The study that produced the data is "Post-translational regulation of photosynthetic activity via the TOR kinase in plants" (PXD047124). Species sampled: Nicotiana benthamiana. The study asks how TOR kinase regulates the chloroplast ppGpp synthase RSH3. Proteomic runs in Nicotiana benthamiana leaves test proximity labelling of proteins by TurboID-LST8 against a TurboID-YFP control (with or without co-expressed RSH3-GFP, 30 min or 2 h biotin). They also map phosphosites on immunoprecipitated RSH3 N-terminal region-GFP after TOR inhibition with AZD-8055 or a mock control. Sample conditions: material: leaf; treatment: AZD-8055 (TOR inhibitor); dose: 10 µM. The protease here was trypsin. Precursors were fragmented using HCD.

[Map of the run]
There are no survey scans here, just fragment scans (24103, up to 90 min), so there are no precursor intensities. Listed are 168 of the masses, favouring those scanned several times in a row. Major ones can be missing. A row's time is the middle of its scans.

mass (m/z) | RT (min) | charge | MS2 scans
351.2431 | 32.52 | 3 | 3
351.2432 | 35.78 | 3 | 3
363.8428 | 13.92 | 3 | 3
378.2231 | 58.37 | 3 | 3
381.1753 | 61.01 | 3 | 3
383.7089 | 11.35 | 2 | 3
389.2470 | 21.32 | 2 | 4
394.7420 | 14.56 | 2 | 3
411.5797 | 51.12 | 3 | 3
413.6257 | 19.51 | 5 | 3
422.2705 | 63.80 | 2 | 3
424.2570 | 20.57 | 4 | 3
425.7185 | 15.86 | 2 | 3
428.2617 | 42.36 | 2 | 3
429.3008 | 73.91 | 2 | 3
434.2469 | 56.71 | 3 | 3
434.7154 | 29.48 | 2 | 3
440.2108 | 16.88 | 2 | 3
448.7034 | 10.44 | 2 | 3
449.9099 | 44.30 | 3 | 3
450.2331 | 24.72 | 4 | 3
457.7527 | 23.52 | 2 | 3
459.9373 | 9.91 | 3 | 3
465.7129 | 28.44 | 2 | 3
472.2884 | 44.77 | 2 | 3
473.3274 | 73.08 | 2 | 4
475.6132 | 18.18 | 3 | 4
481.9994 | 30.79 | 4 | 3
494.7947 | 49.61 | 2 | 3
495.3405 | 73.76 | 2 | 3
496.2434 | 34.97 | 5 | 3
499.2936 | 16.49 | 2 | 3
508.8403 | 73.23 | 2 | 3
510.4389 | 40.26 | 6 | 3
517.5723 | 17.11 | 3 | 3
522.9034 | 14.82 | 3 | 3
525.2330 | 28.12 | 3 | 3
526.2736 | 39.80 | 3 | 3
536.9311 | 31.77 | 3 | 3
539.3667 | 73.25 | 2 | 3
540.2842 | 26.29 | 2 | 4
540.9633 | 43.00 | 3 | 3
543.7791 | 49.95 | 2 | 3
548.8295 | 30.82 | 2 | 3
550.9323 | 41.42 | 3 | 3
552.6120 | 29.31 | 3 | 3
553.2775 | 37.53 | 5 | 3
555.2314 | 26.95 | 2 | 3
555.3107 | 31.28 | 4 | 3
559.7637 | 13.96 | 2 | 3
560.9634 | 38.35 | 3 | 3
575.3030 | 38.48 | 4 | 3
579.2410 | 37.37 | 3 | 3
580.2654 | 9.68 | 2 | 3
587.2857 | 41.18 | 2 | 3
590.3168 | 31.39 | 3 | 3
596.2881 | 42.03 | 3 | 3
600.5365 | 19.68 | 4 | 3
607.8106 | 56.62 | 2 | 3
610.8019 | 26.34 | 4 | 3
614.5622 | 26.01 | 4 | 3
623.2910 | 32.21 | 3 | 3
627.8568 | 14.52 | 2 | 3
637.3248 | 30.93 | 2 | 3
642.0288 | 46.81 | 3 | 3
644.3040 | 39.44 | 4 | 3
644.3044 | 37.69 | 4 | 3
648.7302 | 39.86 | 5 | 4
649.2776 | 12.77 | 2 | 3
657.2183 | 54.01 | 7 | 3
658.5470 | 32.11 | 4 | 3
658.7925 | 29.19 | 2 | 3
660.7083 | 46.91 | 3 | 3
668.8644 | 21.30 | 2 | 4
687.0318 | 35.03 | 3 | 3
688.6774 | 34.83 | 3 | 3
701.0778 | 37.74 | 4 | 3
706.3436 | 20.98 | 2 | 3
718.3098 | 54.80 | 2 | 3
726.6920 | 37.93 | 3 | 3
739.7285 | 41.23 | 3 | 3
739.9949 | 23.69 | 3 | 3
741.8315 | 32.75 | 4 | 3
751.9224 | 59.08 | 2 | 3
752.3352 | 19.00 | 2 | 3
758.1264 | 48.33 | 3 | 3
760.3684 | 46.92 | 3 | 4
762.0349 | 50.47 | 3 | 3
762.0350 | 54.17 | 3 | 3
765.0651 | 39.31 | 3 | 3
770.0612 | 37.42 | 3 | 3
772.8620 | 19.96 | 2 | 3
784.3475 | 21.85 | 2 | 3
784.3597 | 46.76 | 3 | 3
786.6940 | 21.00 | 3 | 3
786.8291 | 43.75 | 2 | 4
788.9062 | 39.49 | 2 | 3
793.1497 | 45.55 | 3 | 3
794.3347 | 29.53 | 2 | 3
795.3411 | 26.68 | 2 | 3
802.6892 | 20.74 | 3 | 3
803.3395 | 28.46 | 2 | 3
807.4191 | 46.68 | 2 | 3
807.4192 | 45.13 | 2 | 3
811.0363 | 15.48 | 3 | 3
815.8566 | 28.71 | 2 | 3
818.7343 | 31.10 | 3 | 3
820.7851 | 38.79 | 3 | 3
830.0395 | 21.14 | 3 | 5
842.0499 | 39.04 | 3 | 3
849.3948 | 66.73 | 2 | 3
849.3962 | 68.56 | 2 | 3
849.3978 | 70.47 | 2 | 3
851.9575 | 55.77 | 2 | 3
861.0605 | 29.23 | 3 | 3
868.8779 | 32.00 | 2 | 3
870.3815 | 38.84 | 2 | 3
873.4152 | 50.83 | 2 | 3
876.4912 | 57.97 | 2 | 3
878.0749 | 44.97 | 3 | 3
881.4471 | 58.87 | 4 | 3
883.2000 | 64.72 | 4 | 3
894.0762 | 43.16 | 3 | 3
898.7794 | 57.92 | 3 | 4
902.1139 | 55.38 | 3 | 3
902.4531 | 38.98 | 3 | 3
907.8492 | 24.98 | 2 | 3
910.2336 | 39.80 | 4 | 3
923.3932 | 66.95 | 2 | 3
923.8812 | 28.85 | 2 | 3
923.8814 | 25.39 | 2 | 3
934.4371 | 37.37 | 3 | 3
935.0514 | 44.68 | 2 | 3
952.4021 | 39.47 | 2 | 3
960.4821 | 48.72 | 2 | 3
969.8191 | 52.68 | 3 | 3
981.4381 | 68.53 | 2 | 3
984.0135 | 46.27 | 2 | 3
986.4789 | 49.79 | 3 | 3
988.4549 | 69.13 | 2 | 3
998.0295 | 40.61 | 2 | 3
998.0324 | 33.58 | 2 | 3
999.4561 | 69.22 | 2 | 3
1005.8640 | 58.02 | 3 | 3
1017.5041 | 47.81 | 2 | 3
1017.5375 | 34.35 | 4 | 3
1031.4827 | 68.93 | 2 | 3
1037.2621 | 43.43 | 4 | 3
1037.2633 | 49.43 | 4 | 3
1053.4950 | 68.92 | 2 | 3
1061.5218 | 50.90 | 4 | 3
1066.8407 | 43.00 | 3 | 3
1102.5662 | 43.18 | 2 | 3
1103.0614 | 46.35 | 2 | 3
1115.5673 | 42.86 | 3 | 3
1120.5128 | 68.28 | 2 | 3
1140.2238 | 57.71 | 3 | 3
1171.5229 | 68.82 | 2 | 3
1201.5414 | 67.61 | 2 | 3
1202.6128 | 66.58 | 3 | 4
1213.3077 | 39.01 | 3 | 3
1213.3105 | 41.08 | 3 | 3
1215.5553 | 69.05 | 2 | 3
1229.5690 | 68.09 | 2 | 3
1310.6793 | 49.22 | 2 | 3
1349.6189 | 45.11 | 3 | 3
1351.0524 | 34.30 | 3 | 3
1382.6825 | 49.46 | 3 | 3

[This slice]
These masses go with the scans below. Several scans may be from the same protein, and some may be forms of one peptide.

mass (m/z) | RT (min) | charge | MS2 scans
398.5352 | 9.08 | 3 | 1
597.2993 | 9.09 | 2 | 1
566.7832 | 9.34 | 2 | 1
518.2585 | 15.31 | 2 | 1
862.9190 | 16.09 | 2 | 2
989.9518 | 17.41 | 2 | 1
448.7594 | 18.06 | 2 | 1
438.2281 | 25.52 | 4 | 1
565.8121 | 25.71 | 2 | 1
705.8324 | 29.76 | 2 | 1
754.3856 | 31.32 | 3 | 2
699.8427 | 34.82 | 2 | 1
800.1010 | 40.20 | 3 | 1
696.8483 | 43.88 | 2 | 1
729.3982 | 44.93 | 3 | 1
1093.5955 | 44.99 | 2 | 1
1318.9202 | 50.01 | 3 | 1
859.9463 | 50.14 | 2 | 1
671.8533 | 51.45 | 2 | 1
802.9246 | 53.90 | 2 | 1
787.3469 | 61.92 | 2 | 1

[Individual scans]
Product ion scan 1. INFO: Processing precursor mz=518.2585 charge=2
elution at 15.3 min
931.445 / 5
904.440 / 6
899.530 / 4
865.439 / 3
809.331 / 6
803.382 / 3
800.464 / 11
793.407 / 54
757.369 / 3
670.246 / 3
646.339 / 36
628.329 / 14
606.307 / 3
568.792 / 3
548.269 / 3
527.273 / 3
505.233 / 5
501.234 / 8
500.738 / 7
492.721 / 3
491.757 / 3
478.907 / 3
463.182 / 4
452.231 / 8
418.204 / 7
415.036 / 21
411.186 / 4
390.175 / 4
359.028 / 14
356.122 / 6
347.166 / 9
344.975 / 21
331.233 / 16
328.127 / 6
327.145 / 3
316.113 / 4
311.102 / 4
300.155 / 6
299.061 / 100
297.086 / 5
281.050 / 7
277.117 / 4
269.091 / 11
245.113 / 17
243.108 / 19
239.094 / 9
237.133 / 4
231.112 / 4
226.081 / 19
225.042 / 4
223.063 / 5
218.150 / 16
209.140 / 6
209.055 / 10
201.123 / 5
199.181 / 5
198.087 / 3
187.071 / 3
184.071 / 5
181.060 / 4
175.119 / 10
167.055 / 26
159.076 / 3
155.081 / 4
What each peak is: y7 (793.407) | y6 (646.339) | b2-17 (226.081) | b2 (243.108) | y2 (218.150) | y3 (331.233) | y6-18 (628.329) | y8-18(2+) (452.231) | y8-17 (904.440) | int(GEL) (300.155) | y2-17 (201.123) | int(FEGE) (463.182) | int(EGE) (316.113) | b3 (390.175)
Peptide: NQFEGELAK
Est. probability: 60%
Also possible: none in contention
Source protein: DNA-directed RNA polymerases II, IV and V subunit 11 isoform X1 (LOC104233037, A0A1U7WXJ7, Nicotiana sylvestris), if the peptide is right

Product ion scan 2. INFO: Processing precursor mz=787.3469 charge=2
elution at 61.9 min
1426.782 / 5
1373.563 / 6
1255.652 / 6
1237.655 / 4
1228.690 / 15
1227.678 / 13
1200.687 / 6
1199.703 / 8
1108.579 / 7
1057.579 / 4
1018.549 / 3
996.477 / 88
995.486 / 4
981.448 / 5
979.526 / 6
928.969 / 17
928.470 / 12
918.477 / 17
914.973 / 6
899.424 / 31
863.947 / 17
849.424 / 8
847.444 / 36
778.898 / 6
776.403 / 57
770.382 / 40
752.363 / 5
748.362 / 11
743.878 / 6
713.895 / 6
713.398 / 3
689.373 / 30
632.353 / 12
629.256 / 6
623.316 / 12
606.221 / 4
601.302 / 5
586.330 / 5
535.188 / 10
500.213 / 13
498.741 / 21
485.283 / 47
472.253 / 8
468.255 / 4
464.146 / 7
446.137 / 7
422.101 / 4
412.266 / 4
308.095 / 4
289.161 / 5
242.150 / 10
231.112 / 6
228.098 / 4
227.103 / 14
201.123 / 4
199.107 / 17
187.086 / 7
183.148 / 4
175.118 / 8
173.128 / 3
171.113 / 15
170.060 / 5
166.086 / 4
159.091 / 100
What each peak is: no assignments
Peptide: unidentified

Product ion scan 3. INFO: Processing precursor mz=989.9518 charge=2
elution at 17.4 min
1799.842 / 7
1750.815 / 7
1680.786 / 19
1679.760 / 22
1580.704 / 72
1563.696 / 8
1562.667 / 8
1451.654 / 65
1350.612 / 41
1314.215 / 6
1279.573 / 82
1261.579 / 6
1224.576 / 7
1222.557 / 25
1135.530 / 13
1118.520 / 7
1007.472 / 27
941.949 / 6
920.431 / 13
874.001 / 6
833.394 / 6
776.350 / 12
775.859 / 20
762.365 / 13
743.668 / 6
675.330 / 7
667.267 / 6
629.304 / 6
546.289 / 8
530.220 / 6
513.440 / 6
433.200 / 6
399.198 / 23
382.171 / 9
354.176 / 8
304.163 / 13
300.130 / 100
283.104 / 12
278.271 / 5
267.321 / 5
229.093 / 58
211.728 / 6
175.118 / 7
What each peak is: b3 (300.130) | y12 (1279.573) | y15 (1580.704) | y14 (1451.654) | b2 (229.093) | y13 (1350.612) | y9 (1007.472) | y11 (1222.557) | b4 (399.198) | y16 (1679.760) | y10 (1135.530) | y8 (920.431) | y2 (304.163) | y6 (762.365) | b3-17 (283.104) | b4-17 (382.171) | y15-17 (1563.696) | y15-18 (1562.667) | y4 (546.289) | y17 (1750.815) | y5 (675.330) | y1 (175.118) | y3 (433.200) | y12-18 (1261.579) | y7 (833.394)
Peptide: NNAVETAGSQSSASELEER
Est. probability: 99%
Also possible: none in contention
Source protein: U4/U6.U5 tri-snRNP-associated protein 1 (LOC104231627, A0A1U7X933, Nicotiana sylvestris)

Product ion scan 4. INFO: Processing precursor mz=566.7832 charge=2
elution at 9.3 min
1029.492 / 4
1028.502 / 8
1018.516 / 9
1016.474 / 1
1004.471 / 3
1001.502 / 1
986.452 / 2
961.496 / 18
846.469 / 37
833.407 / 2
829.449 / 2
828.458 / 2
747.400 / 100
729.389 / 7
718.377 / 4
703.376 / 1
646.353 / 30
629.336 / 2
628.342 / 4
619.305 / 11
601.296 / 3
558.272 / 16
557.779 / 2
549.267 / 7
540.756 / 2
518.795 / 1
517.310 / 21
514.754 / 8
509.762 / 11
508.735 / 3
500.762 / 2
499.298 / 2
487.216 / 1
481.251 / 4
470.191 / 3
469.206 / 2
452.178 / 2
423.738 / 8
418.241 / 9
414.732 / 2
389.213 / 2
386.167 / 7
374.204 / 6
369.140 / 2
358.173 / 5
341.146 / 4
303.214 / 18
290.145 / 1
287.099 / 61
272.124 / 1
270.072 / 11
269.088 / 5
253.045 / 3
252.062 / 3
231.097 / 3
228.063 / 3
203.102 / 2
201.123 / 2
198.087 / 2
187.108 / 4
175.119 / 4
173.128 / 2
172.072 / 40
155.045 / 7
What each peak is: y6 (747.400) | b3 (287.099) | b2 (172.072) | y7 (846.469) | y5 (646.353) | y4 (517.310) | y2 (303.214) | y8 (961.496) | precursor-17(2+) (558.272) | y9(2+) (509.762) | b3-17 (270.072) | y3 (418.241) | y9 (1018.516) | y7(2+) (423.738) | b4 (386.167) | y6-18 (729.389) | b2-17 (155.045) | y6(2+) (374.204) | a4 (358.173) | b3-18 (269.088) | y8(2+) (481.251) | y5-18 (628.342) | int(TE) (231.097) | b5-17 (470.191) | precursor-18(2+) (557.779) | b4-17 (369.140) | int(VT) (201.123) | y7-17 (829.449) | y7-18 (828.458) | y7-18(2+) (414.732) | y4-18 (499.298) | int(VT-28) (173.128) | int(TE-28) (203.102) | b9 (986.452) | y9-18(2+) (500.762) | b5-18 (469.206) | b5 (487.216) | int(GDV) (272.124)
Peptide: NGDVTEVDRK
Est. probability: 99%
Also possible: none in contention
Source protein: RNA-binding protein Luc7-like 2 isoform X1 (LOC104233701, A0A1U7X6Y9, Nicotiana sylvestris)

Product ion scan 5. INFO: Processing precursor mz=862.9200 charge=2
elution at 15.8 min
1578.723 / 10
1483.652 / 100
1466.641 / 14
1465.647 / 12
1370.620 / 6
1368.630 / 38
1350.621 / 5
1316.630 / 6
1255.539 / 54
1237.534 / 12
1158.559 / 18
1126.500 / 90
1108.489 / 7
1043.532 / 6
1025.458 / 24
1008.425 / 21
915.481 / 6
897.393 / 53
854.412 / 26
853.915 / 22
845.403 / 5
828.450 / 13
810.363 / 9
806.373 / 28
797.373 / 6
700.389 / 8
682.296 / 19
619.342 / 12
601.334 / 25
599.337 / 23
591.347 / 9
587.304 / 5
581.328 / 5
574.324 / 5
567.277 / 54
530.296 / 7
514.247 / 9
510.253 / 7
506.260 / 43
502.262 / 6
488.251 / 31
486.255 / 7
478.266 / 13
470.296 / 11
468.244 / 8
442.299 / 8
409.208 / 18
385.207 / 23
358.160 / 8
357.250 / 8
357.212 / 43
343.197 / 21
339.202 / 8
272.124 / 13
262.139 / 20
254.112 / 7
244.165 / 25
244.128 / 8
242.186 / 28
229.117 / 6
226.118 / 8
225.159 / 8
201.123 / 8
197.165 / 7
What each peak is: no assignments
Peptide: none found

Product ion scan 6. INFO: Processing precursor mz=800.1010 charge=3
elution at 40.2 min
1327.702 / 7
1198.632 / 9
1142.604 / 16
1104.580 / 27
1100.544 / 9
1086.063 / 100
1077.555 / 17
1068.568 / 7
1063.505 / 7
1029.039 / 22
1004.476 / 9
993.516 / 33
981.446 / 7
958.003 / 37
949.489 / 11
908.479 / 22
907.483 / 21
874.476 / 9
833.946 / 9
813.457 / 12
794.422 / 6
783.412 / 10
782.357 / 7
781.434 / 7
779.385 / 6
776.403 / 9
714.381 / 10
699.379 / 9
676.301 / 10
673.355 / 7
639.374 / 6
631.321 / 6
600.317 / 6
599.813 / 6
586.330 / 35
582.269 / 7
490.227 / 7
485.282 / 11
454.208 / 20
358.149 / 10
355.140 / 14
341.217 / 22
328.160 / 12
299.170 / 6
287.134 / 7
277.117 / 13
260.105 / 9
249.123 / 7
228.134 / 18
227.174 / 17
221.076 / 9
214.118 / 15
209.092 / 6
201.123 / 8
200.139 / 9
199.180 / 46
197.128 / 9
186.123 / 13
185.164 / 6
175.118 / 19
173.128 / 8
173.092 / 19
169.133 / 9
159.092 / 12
What each peak is: y19(2+) (1086.063) | a2 (199.180) | y16(2+) (958.003) | y17(2+) (993.516) | b3 (341.217) | y18(2+) (1029.039) | y15(2+) (907.483) | int(AT) (173.092) | y1 (175.118) | int(IN) (228.134) | b2 (227.174) | y19-17(2+) (1077.555) | y20(2+) (1142.604) | y16-17(2+) (949.489) | b7-17 (714.381) | y13(2+) (783.412) | y14(2+) (833.946) | int(IN-28) (200.139) | int(TV) (201.123) | int(TV-28) (173.128) | b12(2+) (673.355) | int(TF) (249.123) | b12-18 (1327.702) | int(INA) (299.170) | b11-17(2+) (600.317)
Peptide: IINAATFTVEREEHTIGNILR at M+1
Est. probability: 99%
Also possible: none in contention
Source protein: DNA-directed RNA polymerases II, IV and V subunit 11 isoform X1 (LOC104233037, A0A1U7WXJ7, Nicotiana sylvestris)

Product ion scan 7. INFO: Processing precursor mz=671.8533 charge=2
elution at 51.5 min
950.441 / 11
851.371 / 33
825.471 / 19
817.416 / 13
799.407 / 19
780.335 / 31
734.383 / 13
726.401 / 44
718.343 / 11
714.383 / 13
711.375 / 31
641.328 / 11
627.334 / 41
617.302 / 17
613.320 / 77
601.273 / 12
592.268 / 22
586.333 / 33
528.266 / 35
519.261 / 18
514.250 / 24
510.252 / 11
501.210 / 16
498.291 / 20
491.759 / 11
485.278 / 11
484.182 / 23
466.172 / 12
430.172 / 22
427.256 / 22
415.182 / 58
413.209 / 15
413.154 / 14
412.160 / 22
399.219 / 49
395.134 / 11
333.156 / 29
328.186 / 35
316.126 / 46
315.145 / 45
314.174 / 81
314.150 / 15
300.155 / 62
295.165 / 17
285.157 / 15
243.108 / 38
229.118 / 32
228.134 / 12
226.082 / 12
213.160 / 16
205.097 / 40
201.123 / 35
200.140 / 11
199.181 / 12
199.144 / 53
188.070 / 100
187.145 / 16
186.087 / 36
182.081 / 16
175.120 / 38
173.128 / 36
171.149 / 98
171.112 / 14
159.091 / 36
What each peak is: a2 (171.149) | b3 (314.174) | b6 (613.320) | int(DLA) (300.155) | int(DLAD) (415.182) | b2 (199.144) | y2-17 (316.126) | y2-18 (315.145) | b7 (726.401) | y1 (205.097) | imm. W (159.091) | int(VDL) (328.186) | y2 (333.156) | y3-17 (430.172) | b4 (427.256) | b5 (498.291) | b8 (825.471) | y5 (617.302) | y4-17 (501.210) | int(VAN) (285.157)
Peptide: VVDLADIVANQW
Est. probability: 99%
Also possible: none in contention
Source protein: Glyceraldehyde-3-phosphate dehydrogenase (LOC104246338, A0A1U7YMI0, Nicotiana sylvestris)

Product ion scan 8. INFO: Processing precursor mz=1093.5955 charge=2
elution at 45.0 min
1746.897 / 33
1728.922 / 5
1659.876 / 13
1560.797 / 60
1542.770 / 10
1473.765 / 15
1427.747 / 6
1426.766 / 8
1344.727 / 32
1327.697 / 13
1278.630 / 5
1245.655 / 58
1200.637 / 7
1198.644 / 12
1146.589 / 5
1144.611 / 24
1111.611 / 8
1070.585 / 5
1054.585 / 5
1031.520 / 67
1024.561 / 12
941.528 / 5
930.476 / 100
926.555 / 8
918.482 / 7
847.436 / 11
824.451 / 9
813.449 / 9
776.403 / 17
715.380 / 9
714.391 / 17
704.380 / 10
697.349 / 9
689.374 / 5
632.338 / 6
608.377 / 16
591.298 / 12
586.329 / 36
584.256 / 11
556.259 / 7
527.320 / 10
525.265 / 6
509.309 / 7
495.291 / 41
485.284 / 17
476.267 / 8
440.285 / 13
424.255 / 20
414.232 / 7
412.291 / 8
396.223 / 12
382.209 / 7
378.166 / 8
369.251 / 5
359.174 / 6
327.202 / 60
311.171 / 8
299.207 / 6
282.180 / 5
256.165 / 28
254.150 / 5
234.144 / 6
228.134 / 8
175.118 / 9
What each peak is: y8 (930.476) | y9 (1031.520) | b4 (327.202) | y14 (1560.797) | y11 (1245.655) | y16 (1746.897) | y12 (1344.727) | b3 (256.165) | y10 (1144.611) | b7-18 (608.377) | y13 (1473.765) | y12-17 (1327.697) | y15 (1659.876) | b5 (440.285) | b11-18 (1024.561) | y5 (591.298) | int(PEIDE) (584.256) | y6 (704.380) | b6 (527.320) | b9-18 (824.451) | a5 (412.291) | y4 (476.267) | b6-18 (509.309) | a4 (299.207) | y2 (234.144) | b10 (941.528) | int(AIAI) (369.251)
Peptide: AAIAISVSEVTLTPEIDELSK
Est. probability: 99%
Also possible: none in contention
Source protein: RNA-binding protein Luc7-like 2 isoform X1 (LOC104233701, A0A1U7X6Y9, Nicotiana sylvestris)

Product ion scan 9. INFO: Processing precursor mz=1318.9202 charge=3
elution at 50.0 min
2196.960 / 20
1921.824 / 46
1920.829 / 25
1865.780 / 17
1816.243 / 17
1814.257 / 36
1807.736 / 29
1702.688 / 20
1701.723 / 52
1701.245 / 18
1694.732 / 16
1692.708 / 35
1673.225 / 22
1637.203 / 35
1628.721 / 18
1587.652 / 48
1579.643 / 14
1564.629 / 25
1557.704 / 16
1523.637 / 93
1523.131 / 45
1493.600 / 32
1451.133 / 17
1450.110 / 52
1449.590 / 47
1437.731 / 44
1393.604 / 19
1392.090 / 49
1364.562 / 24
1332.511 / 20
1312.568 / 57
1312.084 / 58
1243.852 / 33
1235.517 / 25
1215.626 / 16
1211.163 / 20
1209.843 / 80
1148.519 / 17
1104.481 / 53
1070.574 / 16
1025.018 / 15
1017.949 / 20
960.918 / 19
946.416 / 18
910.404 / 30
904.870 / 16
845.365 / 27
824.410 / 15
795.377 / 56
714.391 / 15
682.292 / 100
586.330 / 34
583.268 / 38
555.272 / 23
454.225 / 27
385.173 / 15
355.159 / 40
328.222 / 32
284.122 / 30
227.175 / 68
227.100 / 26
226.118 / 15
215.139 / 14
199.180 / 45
What each peak is: y5 (682.292) | y25(2+) isotope (1523.637) | y31(3+) (1209.843) | b2 (227.175) | y22(2+) (1312.084) | y6 (795.377) | y9 (1104.481) | y23(2+) (1392.090) | y26(2+) (1587.652) | y24(2+) (1449.590) | b17 (1921.824) | y25(2+) (1523.131) | a2 (199.180) | int(PEGA) (355.159) | int(PEGAVE) (583.268) | y31(2+) (1814.257) | b29(2+) (1637.203) | y14 (1692.708) | y12 (1493.600) | b3 (328.222) | y7 (910.404) | y4-18(2+) (284.122) | y15 (1807.736) | int(PEGAV) (454.225) | int(PE) (227.100) | y10 (1235.517) | y16 (1920.829) | y13 (1564.629) | y11 (1364.562) | y18 (2196.960) | y16(2+) (960.918) | y29(2+) (1701.245) | b29-17(2+) (1628.721) | y19(2+) (1148.519) | int(TPEG) (385.173) | int(IT) (215.139)
Peptide: LITPEGAVEFDC(+57.02)PDDVYILDQAEEMGHDLPYSC(+57.02)R
Est. probability: 99%
Also possible: none in contention
Source protein: Ferredoxin (P83526, Nicotiana tabacum)

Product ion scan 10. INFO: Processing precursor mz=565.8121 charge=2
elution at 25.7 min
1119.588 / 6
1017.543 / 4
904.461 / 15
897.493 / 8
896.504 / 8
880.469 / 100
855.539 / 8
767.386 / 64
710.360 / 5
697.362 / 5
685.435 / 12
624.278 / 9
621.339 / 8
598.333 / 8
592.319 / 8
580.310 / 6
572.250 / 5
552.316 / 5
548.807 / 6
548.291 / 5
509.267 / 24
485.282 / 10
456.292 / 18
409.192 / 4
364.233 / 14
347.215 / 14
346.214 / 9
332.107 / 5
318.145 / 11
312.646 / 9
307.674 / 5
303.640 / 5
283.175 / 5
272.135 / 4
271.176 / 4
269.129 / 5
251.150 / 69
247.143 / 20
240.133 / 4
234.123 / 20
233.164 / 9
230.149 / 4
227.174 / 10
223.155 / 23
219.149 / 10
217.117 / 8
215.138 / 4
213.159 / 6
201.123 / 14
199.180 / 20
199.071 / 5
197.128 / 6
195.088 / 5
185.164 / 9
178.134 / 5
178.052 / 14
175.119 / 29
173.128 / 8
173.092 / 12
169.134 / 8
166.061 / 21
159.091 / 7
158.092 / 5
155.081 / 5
What each peak is: y7 (880.469) | b2 (251.150) | y6 (767.386) | y1 (175.119) | y8(2+) (509.267) | a2 (223.155) | b3 (364.233) | y5 (710.360) | y1-17 (158.092) | y2-17 (271.176)
Peptide: LHLGYMQIR
Est. probability: 99%
Also possible: none in contention
Source protein: RNA-binding protein Luc7-like 2 isoform X1 (LOC104233701, A0A1U7X6Y9, Nicotiana sylvestris)

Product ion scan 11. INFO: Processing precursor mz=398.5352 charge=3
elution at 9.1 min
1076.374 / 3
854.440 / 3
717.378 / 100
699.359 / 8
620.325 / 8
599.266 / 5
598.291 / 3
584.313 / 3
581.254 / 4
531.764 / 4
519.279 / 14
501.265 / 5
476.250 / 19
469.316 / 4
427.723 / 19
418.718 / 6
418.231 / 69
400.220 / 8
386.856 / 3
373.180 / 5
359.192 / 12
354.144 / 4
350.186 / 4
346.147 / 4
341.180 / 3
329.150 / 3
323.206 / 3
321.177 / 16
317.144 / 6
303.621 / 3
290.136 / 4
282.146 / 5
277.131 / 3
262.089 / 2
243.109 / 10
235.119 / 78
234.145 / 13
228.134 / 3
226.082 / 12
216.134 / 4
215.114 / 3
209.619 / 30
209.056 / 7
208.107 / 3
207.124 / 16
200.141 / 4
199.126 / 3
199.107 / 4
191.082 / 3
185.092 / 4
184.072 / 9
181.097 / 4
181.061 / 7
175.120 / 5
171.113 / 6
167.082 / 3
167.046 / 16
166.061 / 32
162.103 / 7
What each peak is: y7 (717.378) | int(PH) (235.119) | y4 (418.231) | y4(2+) (209.619) | y8(2+) (427.723) | y9(2+) (476.250) | int(PH-28) (207.124) | y3 (321.177) | y5 (519.279) | y2 (234.145) | b2-17 (226.082) | y7(2+) (359.192) | b2 (243.109) | y7-18 (699.359) | y4-18 (400.220) | y6 (620.325) | int(PT-28) (171.113) | y8-18(2+) (418.718) | y5-18 (501.265) | int(PS) (185.092) | y10-17(2+) (531.764) | y2-18 (216.134) | y7-18(2+) (350.186) | int(PT) (199.107) | int(PT-18) (181.097) | int(PS-18) (167.082) | a2 (215.114) | y8 (854.440)
Peptide: NQPHPTTPSSK
Est. probability: 99%
Also possible: none in contention
Source protein: 14 kDa proline-rich protein DC2.15-like (LOC104247326, A0A1U7YI39, Nicotiana sylvestris)

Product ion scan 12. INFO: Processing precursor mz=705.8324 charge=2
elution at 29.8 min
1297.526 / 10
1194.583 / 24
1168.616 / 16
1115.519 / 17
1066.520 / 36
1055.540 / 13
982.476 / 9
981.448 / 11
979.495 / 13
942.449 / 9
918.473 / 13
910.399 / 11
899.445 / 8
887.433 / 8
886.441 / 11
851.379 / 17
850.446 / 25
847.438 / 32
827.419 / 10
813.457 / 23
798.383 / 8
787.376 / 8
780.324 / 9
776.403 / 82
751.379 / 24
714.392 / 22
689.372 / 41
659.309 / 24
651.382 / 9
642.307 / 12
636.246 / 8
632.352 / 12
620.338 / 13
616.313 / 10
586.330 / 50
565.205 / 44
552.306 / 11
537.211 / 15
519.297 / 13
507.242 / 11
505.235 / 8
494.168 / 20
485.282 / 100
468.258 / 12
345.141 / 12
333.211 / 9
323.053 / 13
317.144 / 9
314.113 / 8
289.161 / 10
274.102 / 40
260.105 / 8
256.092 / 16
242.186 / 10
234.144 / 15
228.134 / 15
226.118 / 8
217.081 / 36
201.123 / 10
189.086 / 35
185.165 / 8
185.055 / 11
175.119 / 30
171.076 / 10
What each peak is: b3 (274.102) | y9 (1066.520) | b2 (217.081) | a2 (189.086) | y7 (850.446) | y6 (751.379) | y11 (1194.583) | b3-18 (256.092) | y2 (234.144) | y8 (979.495) | y5 (620.338) | b4 (345.141) | y3 (333.211) | a4 (317.144)
Peptide: SEGASEVMTWVSK
Est. probability: 99%
Also possible: none in contention
Source protein: U4/U6.U5 tri-snRNP-associated protein 1 (LOC104231627, A0A1U7X933, Nicotiana sylvestris)

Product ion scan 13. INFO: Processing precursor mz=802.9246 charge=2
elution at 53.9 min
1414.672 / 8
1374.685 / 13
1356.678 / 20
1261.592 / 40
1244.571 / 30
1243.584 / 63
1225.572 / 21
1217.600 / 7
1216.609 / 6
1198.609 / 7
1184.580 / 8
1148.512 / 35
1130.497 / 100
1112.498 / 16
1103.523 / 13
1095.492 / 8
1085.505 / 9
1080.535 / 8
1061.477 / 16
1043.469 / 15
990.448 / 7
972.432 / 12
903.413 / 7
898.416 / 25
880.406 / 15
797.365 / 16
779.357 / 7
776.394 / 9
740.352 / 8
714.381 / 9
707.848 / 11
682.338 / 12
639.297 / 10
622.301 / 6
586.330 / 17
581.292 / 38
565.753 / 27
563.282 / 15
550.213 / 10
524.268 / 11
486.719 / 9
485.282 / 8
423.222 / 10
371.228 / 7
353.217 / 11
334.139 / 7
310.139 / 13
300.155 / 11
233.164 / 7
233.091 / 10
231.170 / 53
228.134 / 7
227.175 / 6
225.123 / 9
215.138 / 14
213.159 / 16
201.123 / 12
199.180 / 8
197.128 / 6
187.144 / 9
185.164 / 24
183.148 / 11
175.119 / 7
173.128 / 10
What each peak is: b11-18 (1130.497) | b12-18 (1243.584) | y2 (231.170) | b12 (1261.592) | b6 (581.292) | b11 (1148.512) | b9 (898.416) | b13-18 (1356.678) | b10 (1061.477) | b8 (797.365) | y2-18 (213.159) | b10-18 (1043.469) | b6-18 (563.282) | b9-18 (880.406) | int(IT) (215.138) | b13 (1374.685) | int(PPD) (310.139) | int(SL) (201.123) | b7 (682.338) | int(PPDIT) (524.268) | int(PPDI) (423.222) | int(PPDITD) (639.297) | int(SL-28) (173.128) | int(IT-28) (187.144) | int(LL-28) (199.180) | b8-18 (779.357) | a3 (228.134) | int(LL) (227.175) | int(IT-18) (197.128)
Peptide: TGPPDITDTYSLLVL
Est. probability: 99%
Also possible: none in contention
Source protein: Serine/arginine-rich splicing factor SC35-like (LOC104228745, A0A1U7WHZ4, Nicotiana sylvestris)

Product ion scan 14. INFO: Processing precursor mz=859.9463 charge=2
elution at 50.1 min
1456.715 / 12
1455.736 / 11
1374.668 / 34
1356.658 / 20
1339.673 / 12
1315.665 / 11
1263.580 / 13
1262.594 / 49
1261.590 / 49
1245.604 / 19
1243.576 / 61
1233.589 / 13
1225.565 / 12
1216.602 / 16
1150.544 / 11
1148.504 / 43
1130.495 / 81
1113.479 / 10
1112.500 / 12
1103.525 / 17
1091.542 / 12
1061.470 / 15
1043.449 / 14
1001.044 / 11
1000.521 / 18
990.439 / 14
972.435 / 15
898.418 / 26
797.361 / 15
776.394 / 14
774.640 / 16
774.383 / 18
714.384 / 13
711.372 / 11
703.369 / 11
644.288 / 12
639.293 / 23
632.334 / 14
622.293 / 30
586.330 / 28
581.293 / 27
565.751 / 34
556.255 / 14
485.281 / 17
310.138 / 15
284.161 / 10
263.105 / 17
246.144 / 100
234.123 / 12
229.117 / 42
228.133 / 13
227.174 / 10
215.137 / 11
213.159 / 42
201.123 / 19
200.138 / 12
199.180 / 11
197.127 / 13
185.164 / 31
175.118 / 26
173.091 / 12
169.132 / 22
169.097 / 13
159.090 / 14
Against scan 13, this peptide measures about 114.04 Da heavier. Shared peaks include scan 13's b6, b8, b9, b10, b11, b12 and b13.
What each peak is: y2 (246.144) | b11-18 (1130.495) | b12-18 (1243.576) | b12 isotope (1262.594) | b12 (1261.590) | b11 (1148.504) | y2-17 (229.117) | int(LV) (213.159) | b13 (1374.668) | int(LV-28) (185.164) | b6 (581.293) | b9 (898.418) | int(PPDITD) (639.293) | b13-18 (1356.658) | int(SL) (201.123) | int(PPD) (310.138) | b10 (1061.470) | b8 (797.361) | b10-18 (1043.449) | a12 (1233.589) | int(IT-18) (197.127) | a3 (228.133) | b14-18 (1455.736) | int(LL-28) (199.180) | int(IT) (215.137) | int(LL) (227.174)
Peptide: TGPPDITDTYSLLVLN
Est. probability: 99%
Also possible: none in contention
Source protein: Serine/arginine-rich splicing factor SC35-like (LOC104228745, A0A1U7WHZ4, Nicotiana sylvestris)

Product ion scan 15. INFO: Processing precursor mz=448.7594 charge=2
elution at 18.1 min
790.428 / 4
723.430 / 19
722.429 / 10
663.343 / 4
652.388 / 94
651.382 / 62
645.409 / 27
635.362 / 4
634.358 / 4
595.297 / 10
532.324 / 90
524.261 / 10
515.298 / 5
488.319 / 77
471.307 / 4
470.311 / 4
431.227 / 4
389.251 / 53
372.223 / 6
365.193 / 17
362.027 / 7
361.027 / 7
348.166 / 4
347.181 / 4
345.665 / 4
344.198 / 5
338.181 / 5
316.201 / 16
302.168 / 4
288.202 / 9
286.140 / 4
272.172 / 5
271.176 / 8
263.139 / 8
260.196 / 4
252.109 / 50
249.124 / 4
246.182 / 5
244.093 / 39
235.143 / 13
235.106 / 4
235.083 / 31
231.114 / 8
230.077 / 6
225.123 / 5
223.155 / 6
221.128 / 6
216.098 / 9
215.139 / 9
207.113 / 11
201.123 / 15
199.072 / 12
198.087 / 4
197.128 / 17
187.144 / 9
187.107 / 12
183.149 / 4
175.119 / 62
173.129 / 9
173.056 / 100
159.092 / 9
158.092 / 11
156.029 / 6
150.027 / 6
What each peak is: no assignments
Peptide: no reliable match

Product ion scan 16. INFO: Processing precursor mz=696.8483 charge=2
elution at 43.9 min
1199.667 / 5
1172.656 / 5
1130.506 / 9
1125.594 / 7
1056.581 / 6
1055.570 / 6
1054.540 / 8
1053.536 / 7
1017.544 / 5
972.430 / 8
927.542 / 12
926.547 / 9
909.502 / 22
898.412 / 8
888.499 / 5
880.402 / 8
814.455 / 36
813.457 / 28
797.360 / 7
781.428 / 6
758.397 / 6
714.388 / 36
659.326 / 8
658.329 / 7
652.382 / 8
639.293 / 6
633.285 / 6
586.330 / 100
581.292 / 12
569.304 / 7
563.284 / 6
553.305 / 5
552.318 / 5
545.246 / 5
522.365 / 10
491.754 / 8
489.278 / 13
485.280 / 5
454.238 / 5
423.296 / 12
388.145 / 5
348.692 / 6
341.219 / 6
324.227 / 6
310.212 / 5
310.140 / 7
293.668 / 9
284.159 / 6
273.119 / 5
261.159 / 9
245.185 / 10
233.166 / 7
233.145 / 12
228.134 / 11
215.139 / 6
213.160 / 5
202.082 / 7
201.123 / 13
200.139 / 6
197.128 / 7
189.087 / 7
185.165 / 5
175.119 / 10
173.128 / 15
Compared with scan 13, this peptide measures about 212.15 Da lighter. Recurring here: that scan's b6, b8 and b9.
What each peak is: b6 (581.292) | a3 (228.134) | y2 (245.185) | b11-18 (1130.506) | b9 (898.412) | b9-18 (880.402) | b8 (797.360) | b6-18 (563.284)
Peptide: TGPPDITDTYSLL
Est. probability: 85%
Also possible: none in contention
Source protein: Serine/arginine-rich splicing factor SC35-like (LOC104228745, A0A1U7WHZ4, Nicotiana sylvestris)

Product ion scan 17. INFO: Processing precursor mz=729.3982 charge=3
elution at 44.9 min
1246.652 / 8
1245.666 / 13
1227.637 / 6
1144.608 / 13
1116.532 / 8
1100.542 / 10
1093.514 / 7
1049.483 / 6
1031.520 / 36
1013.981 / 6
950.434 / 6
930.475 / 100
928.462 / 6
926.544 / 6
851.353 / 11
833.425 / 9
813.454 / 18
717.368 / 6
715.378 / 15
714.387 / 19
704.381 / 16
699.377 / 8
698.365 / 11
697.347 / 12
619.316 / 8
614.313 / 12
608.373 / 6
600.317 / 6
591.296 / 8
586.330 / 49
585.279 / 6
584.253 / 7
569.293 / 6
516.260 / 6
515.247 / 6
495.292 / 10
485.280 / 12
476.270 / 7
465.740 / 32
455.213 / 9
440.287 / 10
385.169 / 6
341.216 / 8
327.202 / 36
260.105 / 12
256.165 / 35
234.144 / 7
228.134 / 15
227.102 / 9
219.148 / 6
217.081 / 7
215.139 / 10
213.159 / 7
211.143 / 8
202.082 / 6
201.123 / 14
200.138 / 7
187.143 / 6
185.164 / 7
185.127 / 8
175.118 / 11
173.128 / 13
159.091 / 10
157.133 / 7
The same neutral mass as scan 8, in a different charge state and at about the same time. Shared peaks include scan 8's b5, y2, y4, y5, y6, y8, y9 and y10.
What each peak is: y8 (930.475) | y9 (1031.520) | b4 (327.202) | b3 (256.165) | y8(2+) (465.740) | y6 (704.381) | int(IS) (201.123) | int(IS-28) (173.128) | y10 (1144.608) | int(TL) (215.139) | b5 (440.287) | int(PEID) (455.213) | y7 (833.425) | int(PE) (227.102) | y5 (591.296) | int(AI) (185.127) | int(PEIDE) (584.253) | int(AI-28) (157.133) | y2 (234.144) | int(SE) (217.081) | y4 (476.270) | y9(2+) (516.260) | y11-18 (1227.637) | int(TL-28) (187.143) | b7-18 (608.373)
Peptide: AAIAISVSEVTLTPEIDELSK
Est. probability: 99%
Also possible: none in contention
Source protein: RNA-binding protein Luc7-like 2 isoform X1 (LOC104233701, A0A1U7X6Y9, Nicotiana sylvestris)

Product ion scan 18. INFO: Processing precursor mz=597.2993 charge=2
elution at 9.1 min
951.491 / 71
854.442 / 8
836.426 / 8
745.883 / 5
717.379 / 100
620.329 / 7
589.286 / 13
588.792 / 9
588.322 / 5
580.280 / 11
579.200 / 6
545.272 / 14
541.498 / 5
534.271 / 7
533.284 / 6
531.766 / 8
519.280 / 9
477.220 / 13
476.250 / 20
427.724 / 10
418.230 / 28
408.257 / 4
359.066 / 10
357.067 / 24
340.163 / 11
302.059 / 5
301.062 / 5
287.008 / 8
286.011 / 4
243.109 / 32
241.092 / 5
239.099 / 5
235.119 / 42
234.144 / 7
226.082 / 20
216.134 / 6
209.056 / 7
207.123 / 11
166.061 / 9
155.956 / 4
Same neutral mass as scan 11, in a different charge state and at about the same time. The peaks in common include that scan's y2, y4, y5, y6, y7, y8, y8(2+) and y9(2+).
What each peak is: y7 (717.379) | y9 (951.491) | int(PH) (235.119) | b2 (243.109) | y4 (418.230) | b2-17 (226.082) | y9(2+) (476.250) | b4 (477.220) | int(PH-28) (207.123) | b3 (340.163) | y8(2+) (427.724) | y5 (519.280) | precursor-17(2+) (588.792) | y10-17(2+) (531.766) | y8-18 (836.426) | y8 (854.442) | int(PHPTT) (534.271) | y2 (234.144) | y6 (620.329) | y2-18 (216.134)
Peptide: NQPHPTTPSSK
Est. probability: 99%
Also possible: none in contention
Source protein: 14 kDa proline-rich protein DC2.15-like (LOC104247326, A0A1U7YI39, Nicotiana sylvestris)

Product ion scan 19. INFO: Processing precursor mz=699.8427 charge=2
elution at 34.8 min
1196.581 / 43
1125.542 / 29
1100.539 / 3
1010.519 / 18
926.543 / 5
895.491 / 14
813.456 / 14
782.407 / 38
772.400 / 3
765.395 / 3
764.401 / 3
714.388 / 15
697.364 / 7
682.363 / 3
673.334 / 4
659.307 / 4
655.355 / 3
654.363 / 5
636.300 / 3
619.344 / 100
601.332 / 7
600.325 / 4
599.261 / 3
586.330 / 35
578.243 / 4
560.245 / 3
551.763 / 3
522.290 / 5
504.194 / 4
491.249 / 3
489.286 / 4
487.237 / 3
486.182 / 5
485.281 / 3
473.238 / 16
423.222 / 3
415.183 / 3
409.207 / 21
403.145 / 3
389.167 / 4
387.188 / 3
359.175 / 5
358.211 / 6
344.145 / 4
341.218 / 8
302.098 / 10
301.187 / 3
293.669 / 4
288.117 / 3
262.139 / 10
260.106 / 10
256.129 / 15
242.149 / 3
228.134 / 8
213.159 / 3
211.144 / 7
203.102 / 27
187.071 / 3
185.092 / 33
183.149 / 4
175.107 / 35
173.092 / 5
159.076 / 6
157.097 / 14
What each peak is: y5 (619.344) | y10 (1196.581) | y6 (782.407) | a2 (175.107) | b2-18 (185.092) | y9 (1125.542) | b2 (203.102) | y3 (409.207) | y8 (1010.519) | int(PLFD) (473.238) | b3-18 (256.129) | y7 (895.491) | y2 (262.139) | int(ADD) (302.098) | y5-18 (601.332) | int(PL) (211.144) | int(PLF) (358.211) | int(AD-28) (159.076) | b5-18 (486.182) | int(TA) (173.092) | y4 (522.290) | int(DDL) (344.145) | b5 (504.194) | int(PL-28) (183.149) | b4 (389.167) | int(TAD) (288.117) | y6-18 (764.401) | int(ADDL) (415.183) | int(AD) (187.071) | b6-18 (599.261) | int(TADD) (403.145)
Peptide: TTADDLYPLFDK
Est. probability: 99%
Also possible: none in contention
Source protein: Serine/arginine-rich splicing factor SC35-like (LOC104228745, A0A1U7WHZ4, Nicotiana sylvestris)

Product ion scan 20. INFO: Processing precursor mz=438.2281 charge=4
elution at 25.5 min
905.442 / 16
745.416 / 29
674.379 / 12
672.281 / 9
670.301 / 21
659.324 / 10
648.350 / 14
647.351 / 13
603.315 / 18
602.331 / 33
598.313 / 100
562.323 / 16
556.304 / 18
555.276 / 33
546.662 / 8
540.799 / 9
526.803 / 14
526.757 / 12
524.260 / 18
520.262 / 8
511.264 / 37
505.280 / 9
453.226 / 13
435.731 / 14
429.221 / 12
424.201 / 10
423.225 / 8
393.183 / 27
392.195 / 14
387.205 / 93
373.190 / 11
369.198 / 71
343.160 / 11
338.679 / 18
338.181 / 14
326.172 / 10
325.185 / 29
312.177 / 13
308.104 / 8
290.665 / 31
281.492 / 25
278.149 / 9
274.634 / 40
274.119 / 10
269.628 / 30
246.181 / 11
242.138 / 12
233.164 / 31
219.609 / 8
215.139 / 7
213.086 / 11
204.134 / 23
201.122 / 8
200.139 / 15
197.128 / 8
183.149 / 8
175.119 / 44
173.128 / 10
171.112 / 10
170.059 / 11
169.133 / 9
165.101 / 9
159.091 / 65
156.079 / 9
What each peak is: b10(2+) (598.313) | b6(2+) (387.205) | y3 (369.198) | imm. W (159.091) | y1 (175.119) | y4 (555.276) | y4-17(2+) (269.628) | y5 (670.301) | b5(2+) (338.679) | b7(2+) (435.731) | y6(2+) (392.195) | y2 (312.177) | int(PLD) (326.172) | b5-17 (659.324) | b9(2+) (540.799) | int(PPLD) (423.225)
Peptide: SRFERPPPLDWGHR
Est. probability: 99%
Also possible: none in contention
Source protein: WAS/WASL-interacting protein family member 1 isoform X1 (LOC104222696, A0A1U7W4Y9, Nicotiana sylvestris)

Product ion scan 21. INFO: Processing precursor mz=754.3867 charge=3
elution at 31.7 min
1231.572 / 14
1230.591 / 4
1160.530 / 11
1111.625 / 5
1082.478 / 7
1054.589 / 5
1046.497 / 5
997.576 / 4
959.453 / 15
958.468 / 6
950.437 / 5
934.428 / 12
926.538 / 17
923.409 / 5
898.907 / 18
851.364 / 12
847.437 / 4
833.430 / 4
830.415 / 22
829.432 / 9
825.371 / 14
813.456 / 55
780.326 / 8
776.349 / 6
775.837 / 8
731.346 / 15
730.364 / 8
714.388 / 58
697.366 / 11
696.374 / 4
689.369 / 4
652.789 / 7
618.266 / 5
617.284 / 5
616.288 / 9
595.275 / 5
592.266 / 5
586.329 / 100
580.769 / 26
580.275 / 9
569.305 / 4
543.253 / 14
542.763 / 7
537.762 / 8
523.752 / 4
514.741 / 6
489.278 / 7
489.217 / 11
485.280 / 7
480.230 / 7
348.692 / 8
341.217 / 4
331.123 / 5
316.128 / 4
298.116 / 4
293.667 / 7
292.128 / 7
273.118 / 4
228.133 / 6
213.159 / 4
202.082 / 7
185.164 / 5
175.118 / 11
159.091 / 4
What each peak is: no assignments
Peptide: unidentified

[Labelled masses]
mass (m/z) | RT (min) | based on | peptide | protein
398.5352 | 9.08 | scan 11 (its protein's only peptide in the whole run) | NQPHPTTPSSK | 14 kDa proline-rich protein DC2.15-like (A0A1U7YI39) (rests on one peptide)
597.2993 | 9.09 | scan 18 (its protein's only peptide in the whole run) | NQPHPTTPSSK | 14 kDa proline-rich protein DC2.15-like (A0A1U7YI39) (rests on one peptide)
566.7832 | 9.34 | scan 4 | NGDVTEVDRK | RNA-binding protein Luc7-like 2 isoform X1 (A0A1U7X6Y9)
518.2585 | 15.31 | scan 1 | NQFEGELAK (uncertain) | DNA-directed RNA polymerases II, IV and V subunit 11 isoform X1 (A0A1U7WXJ7), if the peptide is right
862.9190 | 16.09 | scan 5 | unassigned | -
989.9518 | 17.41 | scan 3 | NNAVETAGSQSSASELEER | U4/U6.U5 tri-snRNP-associated protein 1 (A0A1U7X933)
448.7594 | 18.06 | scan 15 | unassigned | -
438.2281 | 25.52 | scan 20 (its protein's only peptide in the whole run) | SRFERPPPLDWGHR | WAS/WASL-interacting protein family member 1 isoform X1 (A0A1U7W4Y9) (rests on one peptide)
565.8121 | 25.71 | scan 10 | LHLGYMQIR | RNA-binding protein Luc7-like 2 isoform X1 (A0A1U7X6Y9)
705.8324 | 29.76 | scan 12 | SEGASEVMTWVSK | U4/U6.U5 tri-snRNP-associated protein 1 (A0A1U7X933)
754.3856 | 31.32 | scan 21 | unassigned | -
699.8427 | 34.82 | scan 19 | TTADDLYPLFDK | Serine/arginine-rich splicing factor SC35-like (A0A1U7WHZ4)
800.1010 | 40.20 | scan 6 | IINAATFTVEREEHTIGNILR at M+1 | DNA-directed RNA polymerases II, IV and V subunit 11 isoform X1 (A0A1U7WXJ7)
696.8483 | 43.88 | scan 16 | TGPPDITDTYSLL | Serine/arginine-rich splicing factor SC35-like (A0A1U7WHZ4)
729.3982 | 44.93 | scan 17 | AAIAISVSEVTLTPEIDELSK | RNA-binding protein Luc7-like 2 isoform X1 (A0A1U7X6Y9)
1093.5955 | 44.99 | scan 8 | AAIAISVSEVTLTPEIDELSK | RNA-binding protein Luc7-like 2 isoform X1 (A0A1U7X6Y9)
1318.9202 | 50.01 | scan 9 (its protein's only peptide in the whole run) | LITPEGAVEFDC(+57.02)PDDVYILDQAEEMGHDLPYSC(+57.02)R | Ferredoxin (P83526) (rests on one peptide)
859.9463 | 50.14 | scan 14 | TGPPDITDTYSLLVLN | Serine/arginine-rich splicing factor SC35-like (A0A1U7WHZ4)
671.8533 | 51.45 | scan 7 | VVDLADIVANQW | Glyceraldehyde-3-phosphate dehydrogenase (A0A1U7YMI0)
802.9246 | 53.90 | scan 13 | TGPPDITDTYSLLVL | Serine/arginine-rich splicing factor SC35-like (A0A1U7WHZ4)
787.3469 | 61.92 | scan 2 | unassigned | -

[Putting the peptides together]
- Scans 3 and 12: 2 peptides of U4/U6.U5 tri-snRNP-associated protein 1 (LOC104231627, A0A1U7X933, Nicotiana sylvestris). These scans cover residues 269-287 and 300-312 of its 873 residues.
- Scans 4, 8, 10 and 17: 3 peptides of RNA-binding protein Luc7-like 2 isoform X1 (LOC104233701, A0A1U7X6Y9, Nicotiana sylvestris). These scans cover residues 17-26, 112-132 and 296-304 of its 404 residues.
- Scans 13, 14, 16 and 19: 4 peptides of Serine/arginine-rich splicing factor SC35-like (LOC104228745, A0A1U7WHZ4, Nicotiana sylvestris). These scans cover residues 7-22 and 27-38 of its 253 residues.